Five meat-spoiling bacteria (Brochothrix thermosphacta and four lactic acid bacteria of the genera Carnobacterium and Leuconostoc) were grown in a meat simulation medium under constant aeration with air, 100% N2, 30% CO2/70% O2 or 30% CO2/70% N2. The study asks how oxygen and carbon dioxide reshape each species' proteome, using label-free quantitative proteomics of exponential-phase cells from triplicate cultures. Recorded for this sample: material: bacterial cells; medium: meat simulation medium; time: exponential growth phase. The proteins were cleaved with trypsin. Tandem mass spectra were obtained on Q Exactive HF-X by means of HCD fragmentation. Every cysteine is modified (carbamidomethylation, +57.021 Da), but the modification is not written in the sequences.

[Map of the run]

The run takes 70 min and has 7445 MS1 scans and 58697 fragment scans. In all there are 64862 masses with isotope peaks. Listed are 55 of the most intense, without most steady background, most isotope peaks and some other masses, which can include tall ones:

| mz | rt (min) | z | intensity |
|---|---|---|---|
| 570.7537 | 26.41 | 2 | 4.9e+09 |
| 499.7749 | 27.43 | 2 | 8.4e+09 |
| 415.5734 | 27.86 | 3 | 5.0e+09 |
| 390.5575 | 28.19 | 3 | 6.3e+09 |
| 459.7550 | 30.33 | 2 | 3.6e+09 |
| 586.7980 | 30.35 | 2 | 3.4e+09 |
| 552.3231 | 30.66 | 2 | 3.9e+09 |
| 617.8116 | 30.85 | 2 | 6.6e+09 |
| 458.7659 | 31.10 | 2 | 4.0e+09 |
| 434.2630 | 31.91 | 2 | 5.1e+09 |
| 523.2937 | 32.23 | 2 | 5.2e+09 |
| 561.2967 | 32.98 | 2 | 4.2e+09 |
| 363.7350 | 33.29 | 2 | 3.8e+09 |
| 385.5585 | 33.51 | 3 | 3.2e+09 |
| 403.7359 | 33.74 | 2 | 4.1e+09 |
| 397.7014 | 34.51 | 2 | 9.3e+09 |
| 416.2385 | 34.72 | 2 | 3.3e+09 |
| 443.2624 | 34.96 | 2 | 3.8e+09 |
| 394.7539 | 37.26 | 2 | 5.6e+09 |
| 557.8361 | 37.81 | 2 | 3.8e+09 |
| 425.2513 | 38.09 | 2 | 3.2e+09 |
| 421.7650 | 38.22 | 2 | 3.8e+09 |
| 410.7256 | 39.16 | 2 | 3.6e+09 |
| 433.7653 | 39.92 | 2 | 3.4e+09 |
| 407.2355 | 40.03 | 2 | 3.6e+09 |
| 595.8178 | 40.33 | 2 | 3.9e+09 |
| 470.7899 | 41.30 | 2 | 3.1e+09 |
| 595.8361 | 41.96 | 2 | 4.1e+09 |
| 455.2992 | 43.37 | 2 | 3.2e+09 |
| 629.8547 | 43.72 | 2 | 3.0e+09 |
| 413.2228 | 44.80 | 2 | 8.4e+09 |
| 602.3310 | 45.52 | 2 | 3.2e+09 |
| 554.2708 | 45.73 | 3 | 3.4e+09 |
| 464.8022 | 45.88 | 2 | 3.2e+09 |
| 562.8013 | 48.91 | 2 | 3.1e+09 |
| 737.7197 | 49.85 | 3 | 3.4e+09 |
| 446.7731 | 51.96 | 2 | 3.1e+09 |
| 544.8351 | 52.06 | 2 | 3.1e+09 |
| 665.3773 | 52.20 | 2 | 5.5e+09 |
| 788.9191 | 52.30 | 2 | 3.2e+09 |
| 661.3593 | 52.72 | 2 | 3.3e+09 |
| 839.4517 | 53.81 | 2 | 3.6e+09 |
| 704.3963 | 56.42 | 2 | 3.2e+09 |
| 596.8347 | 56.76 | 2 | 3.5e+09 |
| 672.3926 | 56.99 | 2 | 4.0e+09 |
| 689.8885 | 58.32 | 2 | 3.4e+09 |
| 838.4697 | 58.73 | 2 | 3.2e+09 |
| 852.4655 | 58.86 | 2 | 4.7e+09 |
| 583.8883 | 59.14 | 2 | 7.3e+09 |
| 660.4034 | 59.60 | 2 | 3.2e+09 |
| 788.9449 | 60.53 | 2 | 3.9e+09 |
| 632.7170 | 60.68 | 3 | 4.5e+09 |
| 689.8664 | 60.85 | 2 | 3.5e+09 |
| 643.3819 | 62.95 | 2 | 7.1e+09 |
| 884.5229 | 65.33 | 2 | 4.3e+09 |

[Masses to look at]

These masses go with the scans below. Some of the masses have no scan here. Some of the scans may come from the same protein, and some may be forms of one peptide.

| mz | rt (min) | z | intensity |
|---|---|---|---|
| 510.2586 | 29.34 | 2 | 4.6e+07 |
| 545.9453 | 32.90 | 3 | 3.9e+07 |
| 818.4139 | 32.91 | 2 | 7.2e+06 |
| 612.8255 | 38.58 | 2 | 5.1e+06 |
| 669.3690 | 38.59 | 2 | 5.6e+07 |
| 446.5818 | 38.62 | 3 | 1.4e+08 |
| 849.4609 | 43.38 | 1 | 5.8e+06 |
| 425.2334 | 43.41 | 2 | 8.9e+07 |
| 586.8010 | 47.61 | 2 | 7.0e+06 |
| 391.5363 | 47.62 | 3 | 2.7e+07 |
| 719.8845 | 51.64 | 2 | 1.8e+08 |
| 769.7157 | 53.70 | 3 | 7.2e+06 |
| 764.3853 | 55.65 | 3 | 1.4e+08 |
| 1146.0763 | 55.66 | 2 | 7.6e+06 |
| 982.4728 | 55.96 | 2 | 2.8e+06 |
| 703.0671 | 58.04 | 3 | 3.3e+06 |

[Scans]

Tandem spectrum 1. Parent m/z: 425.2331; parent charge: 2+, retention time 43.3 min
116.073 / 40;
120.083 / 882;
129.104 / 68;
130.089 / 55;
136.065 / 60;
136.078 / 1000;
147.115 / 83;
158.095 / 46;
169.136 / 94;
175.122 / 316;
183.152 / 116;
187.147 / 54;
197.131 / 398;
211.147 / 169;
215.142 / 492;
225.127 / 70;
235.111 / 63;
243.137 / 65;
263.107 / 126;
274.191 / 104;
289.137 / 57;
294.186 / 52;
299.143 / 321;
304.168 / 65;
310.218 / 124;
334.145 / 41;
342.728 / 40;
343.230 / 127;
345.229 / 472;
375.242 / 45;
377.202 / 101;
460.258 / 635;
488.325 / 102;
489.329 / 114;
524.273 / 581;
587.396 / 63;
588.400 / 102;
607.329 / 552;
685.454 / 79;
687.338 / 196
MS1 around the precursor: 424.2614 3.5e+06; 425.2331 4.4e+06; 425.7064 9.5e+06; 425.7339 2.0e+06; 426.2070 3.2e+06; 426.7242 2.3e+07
Identified fragments: y1 +R (175.122), y2 +V (274.191), y3 +A (345.229), y4 +D (460.258), y5 +F (607.329), y5++ (304.168), b2 +EL (243.137), y1-NH3 (158.095), b2-H2O (225.127), a2 (215.142), internal-FD-CO (235.111), internal-FD (263.107), internal-FDA (334.145), immonium F (120.083)
Likeliest peptide: ELFDAVR
Conf.: 0.85
Lower-ranked matches: none of these, 0.15
Protein: Pyruvate carboxylase (CNY62_02285, A0A1D2LTM3)

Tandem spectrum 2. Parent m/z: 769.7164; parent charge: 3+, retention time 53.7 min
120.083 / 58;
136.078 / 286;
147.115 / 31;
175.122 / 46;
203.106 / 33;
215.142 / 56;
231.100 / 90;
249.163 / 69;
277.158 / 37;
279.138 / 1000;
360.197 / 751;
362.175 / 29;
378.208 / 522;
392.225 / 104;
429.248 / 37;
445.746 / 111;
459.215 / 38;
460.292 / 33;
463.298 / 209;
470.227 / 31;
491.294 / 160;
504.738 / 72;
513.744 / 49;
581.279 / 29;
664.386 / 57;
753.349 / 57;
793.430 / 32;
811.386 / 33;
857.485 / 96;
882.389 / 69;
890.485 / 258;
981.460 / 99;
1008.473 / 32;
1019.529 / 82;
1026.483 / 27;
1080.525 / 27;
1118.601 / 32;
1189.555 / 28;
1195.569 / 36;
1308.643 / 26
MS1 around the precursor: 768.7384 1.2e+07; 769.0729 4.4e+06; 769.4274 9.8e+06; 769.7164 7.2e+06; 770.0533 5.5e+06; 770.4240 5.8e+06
Identified fragments: y1 +R (175.122), y4 +SVV (460.292), y6 +GF (664.386), y7 +E (793.430), y8 +P (890.485), y8++ (445.746), y9 +E (1019.529), y10 +V (1118.601), b8 (811.386), b9++ +Q (470.227), b10 +S (1026.483), b10++ (513.744), b11 +Y (1189.555), b10-H2O (1008.473), b10-H2O++ (504.738), immonium F (120.083), immonium Y (136.078)
Likeliest peptide: M[+15.9949]GDIGHAIQSYVEPEGFSVVR
Conf.: 0.99
Protein: Methionine aminopeptidase (mapA, A0A2X0QEF2)
Another precursor seems to contribute: TELDVVEGMQFDR, charge 2, m/z 769.87; its peaks: b2 (231.100), b4 (459.215), y6 (753.349), y7 (882.389), y8 (981.460), y9 (1080.525), y11 (1308.643)

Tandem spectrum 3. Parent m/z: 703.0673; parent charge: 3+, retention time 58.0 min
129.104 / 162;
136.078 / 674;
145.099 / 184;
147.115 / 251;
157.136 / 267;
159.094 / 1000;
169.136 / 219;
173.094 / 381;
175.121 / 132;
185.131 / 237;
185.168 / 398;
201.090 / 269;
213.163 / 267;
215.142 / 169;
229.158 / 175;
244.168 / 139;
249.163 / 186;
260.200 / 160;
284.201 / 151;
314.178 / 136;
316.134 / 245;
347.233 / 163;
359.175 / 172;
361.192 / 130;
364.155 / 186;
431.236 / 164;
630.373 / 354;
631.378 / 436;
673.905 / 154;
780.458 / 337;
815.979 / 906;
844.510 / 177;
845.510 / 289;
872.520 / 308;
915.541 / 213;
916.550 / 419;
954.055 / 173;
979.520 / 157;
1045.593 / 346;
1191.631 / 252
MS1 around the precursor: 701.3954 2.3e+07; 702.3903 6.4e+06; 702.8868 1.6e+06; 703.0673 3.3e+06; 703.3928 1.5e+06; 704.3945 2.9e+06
Identified fragments: y1 +K (147.115), y2 +L (260.200), y3 +S (347.233), y12++ (673.905), y14++ +NV (780.458), y15++ +A (815.979), y16++ +I (872.520), y17++ +Y (954.055), b2 +EA (201.090), b3 +Y (364.155), y1-H2O (129.104), y4-NH3++ (215.142), a2 (173.094), internal-IA-CO (157.136), internal-IA (185.131), internal-VL-CO (185.168), internal-VL (213.163), immonium Y (136.078)
Likeliest peptide: EAYIANVLRPFTTNAVSLK
Conf.: 0.99
Protein: Phage tail protein (CNY62_02420, A0A291BVX9)
Another precursor seems to contribute: TAWEATLPCLLK, charge 2, m/z 701.89; its peaks: b3 (359.175), y5 (630.373), y7 (844.510), y8 (915.541)

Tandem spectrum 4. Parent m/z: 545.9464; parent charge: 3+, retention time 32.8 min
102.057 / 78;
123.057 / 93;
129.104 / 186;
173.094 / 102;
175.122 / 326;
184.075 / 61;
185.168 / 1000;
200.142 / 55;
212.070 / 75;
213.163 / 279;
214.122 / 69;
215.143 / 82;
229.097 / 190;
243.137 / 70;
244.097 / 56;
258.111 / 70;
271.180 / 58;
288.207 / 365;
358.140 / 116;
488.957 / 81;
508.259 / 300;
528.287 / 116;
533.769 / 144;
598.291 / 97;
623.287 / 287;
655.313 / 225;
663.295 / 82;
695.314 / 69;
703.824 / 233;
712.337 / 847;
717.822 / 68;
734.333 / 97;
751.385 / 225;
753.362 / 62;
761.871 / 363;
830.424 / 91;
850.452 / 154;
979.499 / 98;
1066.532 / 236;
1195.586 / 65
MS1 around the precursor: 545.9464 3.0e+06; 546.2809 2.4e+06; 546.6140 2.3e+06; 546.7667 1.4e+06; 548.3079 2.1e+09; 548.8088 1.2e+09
Identified fragments: y1 +R (175.122), y4 +GFE (508.259), y5 +D (623.287), y6 +K (751.385), y7 +V (850.452), y8 +E (979.499), y9 +S (1066.532), y9++ (533.769), y10 +E (1195.586), y10++ (598.291), y11++ +N (655.313), y12++ +N (712.337), y13++ +V (761.871), b2 +IV (213.163), y12-NH3++ (703.824), y13-NH3++ (753.362), a2 (185.168), internal-VN (214.122), internal-NN (229.097), internal-NE (244.097), internal-NNE (358.140), immonium E (102.057)
Likeliest peptide: IVNNESEVKDGFER
Conf.: 0.99
Protein: Pyruvate carboxylase (CNY62_02285, A0A1D2LTM3)

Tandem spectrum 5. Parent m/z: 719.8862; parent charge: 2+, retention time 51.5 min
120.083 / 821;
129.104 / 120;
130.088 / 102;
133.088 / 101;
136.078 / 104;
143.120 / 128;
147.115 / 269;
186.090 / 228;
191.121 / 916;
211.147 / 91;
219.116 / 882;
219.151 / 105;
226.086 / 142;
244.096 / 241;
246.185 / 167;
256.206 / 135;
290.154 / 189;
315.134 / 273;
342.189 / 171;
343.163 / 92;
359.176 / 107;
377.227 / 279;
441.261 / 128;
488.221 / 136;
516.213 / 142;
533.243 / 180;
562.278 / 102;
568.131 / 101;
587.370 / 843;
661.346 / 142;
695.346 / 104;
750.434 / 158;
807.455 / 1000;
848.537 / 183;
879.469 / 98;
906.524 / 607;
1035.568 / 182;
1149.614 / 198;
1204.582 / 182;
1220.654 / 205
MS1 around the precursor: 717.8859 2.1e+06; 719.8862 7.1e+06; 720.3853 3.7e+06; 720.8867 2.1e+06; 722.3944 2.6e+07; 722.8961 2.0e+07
Identified fragments: y1 +K (147.115), y2 +V (246.185), y3 +M (377.227), y5 +PI (587.370), y6 +Y (750.434), y7 +G (807.455), y8 +V (906.524), y9 +E (1035.568), y10 +N (1149.614), y11 +A (1220.654), b2 +AF (219.116), b3 +A (290.154), b5 +NE (533.243), y1-H2O (129.104), y1-NH3 (130.088), b5-NH3 (516.213), a2 (191.121), internal-AN (186.090), internal-PI (211.147), internal-NE-H2O (226.086), internal-NE (244.096), internal-ANE (315.134), internal-PIM (342.189), internal-NEV (343.163), internal-PIMV (441.261), immonium F (120.083), immonium Y (136.078)
Likeliest peptide: AFANEVGYPIMVK
Conf.: 0.99
Protein: Pyruvate carboxylase (CNY62_02285, A0A1D2LTM3)

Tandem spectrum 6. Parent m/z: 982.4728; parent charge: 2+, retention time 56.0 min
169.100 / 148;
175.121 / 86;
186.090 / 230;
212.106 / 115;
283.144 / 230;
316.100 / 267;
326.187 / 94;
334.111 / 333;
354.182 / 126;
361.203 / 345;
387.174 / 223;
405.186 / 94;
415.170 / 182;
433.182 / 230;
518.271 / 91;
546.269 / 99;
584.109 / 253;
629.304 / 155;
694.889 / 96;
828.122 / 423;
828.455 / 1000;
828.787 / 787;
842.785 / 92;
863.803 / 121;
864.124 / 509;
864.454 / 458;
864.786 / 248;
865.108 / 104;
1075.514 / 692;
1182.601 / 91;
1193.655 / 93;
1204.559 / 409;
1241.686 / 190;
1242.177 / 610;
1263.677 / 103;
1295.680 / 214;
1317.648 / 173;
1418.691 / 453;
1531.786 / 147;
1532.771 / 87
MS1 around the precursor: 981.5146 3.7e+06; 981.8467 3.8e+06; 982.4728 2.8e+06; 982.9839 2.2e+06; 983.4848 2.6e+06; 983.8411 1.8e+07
Identified fragments: y1 +R (175.121), y2 +W (361.203), y9 (1075.514), y10 +E (1204.559), y11 +I (1317.648), y12 +T (1418.691), y13 +I (1531.786), b3 +EGM[+15.9949] (334.111), b4 +V (433.182), b5 +I (546.269), b3-H2O (316.100), b4-H2O (415.170), b6-H2O (629.304), a4 (405.186), a5 (518.271)
Likeliest peptide: EGM[+15.9949]VITIEPMVNTGDWR
Conf.: 0.90
Protein: Methionine aminopeptidase (mapA, A0A2X0QEF2)

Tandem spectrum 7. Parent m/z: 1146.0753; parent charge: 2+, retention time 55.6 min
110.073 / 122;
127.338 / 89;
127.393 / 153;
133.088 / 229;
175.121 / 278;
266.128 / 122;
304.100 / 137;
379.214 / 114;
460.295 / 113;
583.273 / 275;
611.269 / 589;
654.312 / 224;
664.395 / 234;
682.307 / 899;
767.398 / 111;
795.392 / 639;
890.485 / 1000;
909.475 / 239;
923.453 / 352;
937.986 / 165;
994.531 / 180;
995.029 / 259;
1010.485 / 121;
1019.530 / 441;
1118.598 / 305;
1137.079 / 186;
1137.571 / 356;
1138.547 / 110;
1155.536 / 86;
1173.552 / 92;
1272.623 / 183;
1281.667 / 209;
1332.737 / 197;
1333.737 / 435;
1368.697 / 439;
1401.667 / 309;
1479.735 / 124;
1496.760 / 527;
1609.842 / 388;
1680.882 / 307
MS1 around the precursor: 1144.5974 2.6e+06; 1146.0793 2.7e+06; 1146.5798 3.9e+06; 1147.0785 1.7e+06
Relative to scan 2, this peptide measures about 15.99 Da lighter. Shared peaks include that scan's y1, y4, y8, y9 and y10. Moved by the same mass: that scan's b8 to 795.392, b10 to 1010.485, b11 to 1173.552.
Identified fragments: y1 +R (175.121), y4 +SVV (460.295), y8 (890.485), y9 +E (1019.530), y10 +V (1118.598), y11 +Y (1281.667), y12 +S (1368.697), y13 +Q (1496.760), y14 +I (1609.842), y15 +A (1680.882), y16++ +H (909.475), y17++ +G (937.986), y18++ +I (994.531), b3 +MGD (304.100), b6 +IGH (611.269), b7 +A (682.307), b8 +I (795.392), b9 +Q (923.453), b10 +S (1010.485), b11 +Y (1173.552), b12 +V (1272.623), b13 +E (1401.667), y13-NH3 (1479.735), b11-H2O (1155.536), a6 (583.273), a7 (654.312), a8 (767.398), precursor-H2O++ (1137.079), precursor-NH3++ (1137.571), internal-GHA (266.128), internal-IGHA (379.214), immonium H (110.073), y18++ M+1 (995.029)
Likeliest peptide: MGDIGHAIQSYVEPEGFSVVR
Conf.: 0.99
Protein: Methionine aminopeptidase (mapA, A0A2X0QEF2)

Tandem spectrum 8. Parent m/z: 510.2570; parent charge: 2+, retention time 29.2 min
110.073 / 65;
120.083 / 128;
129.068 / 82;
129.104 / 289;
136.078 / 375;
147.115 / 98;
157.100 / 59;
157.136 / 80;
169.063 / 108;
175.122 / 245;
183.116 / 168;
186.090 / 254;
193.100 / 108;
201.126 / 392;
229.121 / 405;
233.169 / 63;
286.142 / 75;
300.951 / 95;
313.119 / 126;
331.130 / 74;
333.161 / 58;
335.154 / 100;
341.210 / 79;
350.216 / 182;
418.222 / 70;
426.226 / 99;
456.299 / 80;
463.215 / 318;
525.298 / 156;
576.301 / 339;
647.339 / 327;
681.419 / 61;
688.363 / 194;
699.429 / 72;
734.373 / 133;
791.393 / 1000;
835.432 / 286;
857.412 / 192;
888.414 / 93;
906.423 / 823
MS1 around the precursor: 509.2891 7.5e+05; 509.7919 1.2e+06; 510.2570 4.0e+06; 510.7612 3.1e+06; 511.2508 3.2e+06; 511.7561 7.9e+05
Identified fragments: y1 +R (175.122), y2 +C (335.154), y3 +Q (463.215), y4 +I (576.301), y5 +A (647.339), y6 +S (734.373), y7 +G (791.393), y8 +N[+0.9840] (906.423), b2 +IN[+0.9840] (229.121), b3 +G (286.142), y8-H2O (888.414), a2 (201.126), internal-N[+0.9840]GSA (331.130)
Likeliest peptide: IN[+0.9840]GSAIQCR
Conf.: 0.99
Protein: Pyruvate carboxylase (CNY62_02285, A0A1D2LTM3)

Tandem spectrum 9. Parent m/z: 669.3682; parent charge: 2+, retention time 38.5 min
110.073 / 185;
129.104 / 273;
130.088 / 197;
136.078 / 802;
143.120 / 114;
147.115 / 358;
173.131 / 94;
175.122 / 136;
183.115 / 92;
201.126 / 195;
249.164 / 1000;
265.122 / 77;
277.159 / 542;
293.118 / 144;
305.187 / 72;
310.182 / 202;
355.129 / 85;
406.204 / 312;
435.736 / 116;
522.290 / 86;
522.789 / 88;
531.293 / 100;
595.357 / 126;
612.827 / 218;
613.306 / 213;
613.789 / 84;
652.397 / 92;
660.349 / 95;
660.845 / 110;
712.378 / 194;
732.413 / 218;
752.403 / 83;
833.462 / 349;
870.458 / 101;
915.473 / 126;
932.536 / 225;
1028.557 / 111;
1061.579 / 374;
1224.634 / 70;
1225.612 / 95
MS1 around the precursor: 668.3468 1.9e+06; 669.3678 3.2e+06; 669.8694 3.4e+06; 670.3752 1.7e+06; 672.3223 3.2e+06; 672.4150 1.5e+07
Identified fragments: y1 +K (147.115), y2 +Y (310.182), y5 +TAL (595.357), y6 +H (732.413), y7 +T (833.462), y8 +V (932.536), y9 +E (1061.579), y9++ (531.293), y10 +Y (1224.634), y10++ (612.827), b2 +LY (277.159), b3 +E (406.204), b8 (915.473), b9 +L (1028.557), y1-H2O (129.104), y1-NH3 (130.088), y9-H2O++ (522.290), a2 (249.164), internal-VT-CO (173.131), internal-VT-H2O (183.115), internal-VT (201.126), internal-YE-CO (265.122), internal-YE (293.118), immonium H (110.073), immonium Y (136.078), y9-H2O++ M+1 (522.789)
Likeliest peptide: LYEVTHTALYK
Conf.: 0.99
Protein: Methionine aminopeptidase (mapA, A0A2X0QEF2)

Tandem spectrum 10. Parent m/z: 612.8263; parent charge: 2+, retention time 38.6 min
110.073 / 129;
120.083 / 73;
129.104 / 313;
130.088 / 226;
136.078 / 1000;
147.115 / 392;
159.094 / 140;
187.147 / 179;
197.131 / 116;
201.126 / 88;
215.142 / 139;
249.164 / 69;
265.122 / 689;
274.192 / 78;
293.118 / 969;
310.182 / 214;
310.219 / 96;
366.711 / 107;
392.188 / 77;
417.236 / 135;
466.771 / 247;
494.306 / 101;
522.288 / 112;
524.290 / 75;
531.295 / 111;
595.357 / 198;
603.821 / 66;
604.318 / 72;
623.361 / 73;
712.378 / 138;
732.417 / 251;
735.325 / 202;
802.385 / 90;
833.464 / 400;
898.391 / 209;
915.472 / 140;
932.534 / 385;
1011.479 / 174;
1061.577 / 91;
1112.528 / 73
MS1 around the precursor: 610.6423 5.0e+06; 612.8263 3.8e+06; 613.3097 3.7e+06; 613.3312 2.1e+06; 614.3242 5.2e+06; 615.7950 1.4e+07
Compared with scan 9, this peptide measures about 113.08 Da lighter. The two peak together, so the shorter may have broken off the longer in the ion source. The peaks in common include that scan's y1, y2, y5, y6, y7, y8, y9 and y9++. Shifted by that mass: that scan's b3 to 293.118 (b2 here), b8 to 802.385 (b7 here), b9 to 915.472 (b8 here).
Identified fragments: y1 +K (147.115), y2 +Y (310.182), y4 +AL (494.306), y5 +T (595.357), y6 +H (732.417), y6++ (366.711), y7 +T (833.464), y7++ (417.236), y8 +V (932.534), y8++ (466.771), y9 +E (1061.577), y9++ (531.295), b2 +YE (293.118), b3 +V (392.188), b7 (802.385), b8 +L (915.472), y1-H2O (129.104), y1-NH3 (130.088), y9-H2O++ (522.288), a2 (265.122), precursor-H2O++ (603.821), precursor-NH3++ (604.318), internal-VT (201.126), immonium H (110.073), immonium Y (136.078)
Likeliest peptide: YEVTHTALYK
Conf.: 0.99
Protein: Methionine aminopeptidase (mapA, A0A2X0QEF2)

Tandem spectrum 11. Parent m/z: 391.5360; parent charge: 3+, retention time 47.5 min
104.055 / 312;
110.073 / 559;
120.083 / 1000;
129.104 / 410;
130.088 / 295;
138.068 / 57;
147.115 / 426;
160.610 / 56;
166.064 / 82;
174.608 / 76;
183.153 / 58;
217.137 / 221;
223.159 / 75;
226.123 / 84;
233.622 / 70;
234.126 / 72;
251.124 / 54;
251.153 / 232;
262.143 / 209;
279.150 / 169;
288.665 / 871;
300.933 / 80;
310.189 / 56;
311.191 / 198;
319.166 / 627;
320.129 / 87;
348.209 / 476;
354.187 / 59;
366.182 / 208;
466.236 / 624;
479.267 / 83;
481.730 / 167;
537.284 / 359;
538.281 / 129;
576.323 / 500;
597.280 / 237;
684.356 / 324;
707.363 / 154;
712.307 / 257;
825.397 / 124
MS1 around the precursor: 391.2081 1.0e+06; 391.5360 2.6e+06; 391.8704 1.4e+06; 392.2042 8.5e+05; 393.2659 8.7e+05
Identified fragments: y1 +K (147.115), y2 +D (262.143), y3 +G (319.166), y4 +F (466.236), y4++ (233.622), y5 +M (597.280), y6 +D (712.307), y7 +L (825.397), y8++ +H (481.730), b3 +PIH (348.209), b3++ (174.608), b5 +LD (576.323), b5++ (288.665), b6 +M (707.363), b6++ (354.187), y1-H2O (129.104), y1-NH3 (130.088), a2 (183.153), internal-IH-CO (223.159), internal-IH (251.153), internal-FGD (320.129), internal-HLD (366.182), internal-IHLD (479.267), immonium M (104.055), immonium H (110.073), immonium F (120.083)
Likeliest peptide: PIHLDMFGDK
Conf.: 0.99
Protein: Pyruvate carboxylase (CNY62_02285, A0A1D2LTM3)

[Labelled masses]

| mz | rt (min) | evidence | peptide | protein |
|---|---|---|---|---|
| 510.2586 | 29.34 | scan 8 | IN[+0.9840]GSAIQCR | Pyruvate carboxylase (A0A1D2LTM3) |
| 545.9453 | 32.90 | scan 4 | IVNNESEVKDGFER | Pyruvate carboxylase (A0A1D2LTM3) |
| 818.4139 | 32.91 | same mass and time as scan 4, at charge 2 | IVNNESEVKDGFER | Pyruvate carboxylase (A0A1D2LTM3) |
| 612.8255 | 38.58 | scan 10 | YEVTHTALYK | mapA |
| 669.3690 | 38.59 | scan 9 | LYEVTHTALYK | mapA |
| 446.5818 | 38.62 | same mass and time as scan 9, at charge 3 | LYEVTHTALYK | mapA |
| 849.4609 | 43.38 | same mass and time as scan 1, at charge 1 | ELFDAVR | Pyruvate carboxylase (A0A1D2LTM3) |
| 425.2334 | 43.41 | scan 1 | ELFDAVR | Pyruvate carboxylase (A0A1D2LTM3) |
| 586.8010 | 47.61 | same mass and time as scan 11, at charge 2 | PIHLDMFGDK | Pyruvate carboxylase (A0A1D2LTM3) |
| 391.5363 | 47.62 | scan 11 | PIHLDMFGDK | Pyruvate carboxylase (A0A1D2LTM3) |
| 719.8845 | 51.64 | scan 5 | AFANEVGYPIMVK | Pyruvate carboxylase (A0A1D2LTM3) |
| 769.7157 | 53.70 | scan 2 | M[+15.9949]GDIGHAIQSYVEPEGFSVVR | mapA |
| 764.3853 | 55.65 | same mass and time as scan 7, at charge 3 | MGDIGHAIQSYVEPEGFSVVR | mapA |
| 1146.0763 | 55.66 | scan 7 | MGDIGHAIQSYVEPEGFSVVR | mapA |
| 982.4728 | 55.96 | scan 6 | EGM[+15.9949]VITIEPMVNTGDWR | mapA |
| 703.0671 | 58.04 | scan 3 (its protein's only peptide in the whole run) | EAYIANVLRPFTTNAVSLK | Phage tail protein (A0A291BVX9) (rests on one peptide) |

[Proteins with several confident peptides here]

- Scans 1, 4, 5, 8 and 11: 5 peptides of Pyruvate carboxylase (CNY62_02285, A0A1D2LTM3). These scans cover residues 110-119, 149-161, 173-186, 338-346 and 490-496 of its 1144 residues.
- Scans 2, 6, 7, 9 and 10: 4 peptides of Methionine aminopeptidase (mapA, A0A2X0QEF2). These scans cover residues 125-135, 146-166 and 197-213 of its 255 residues.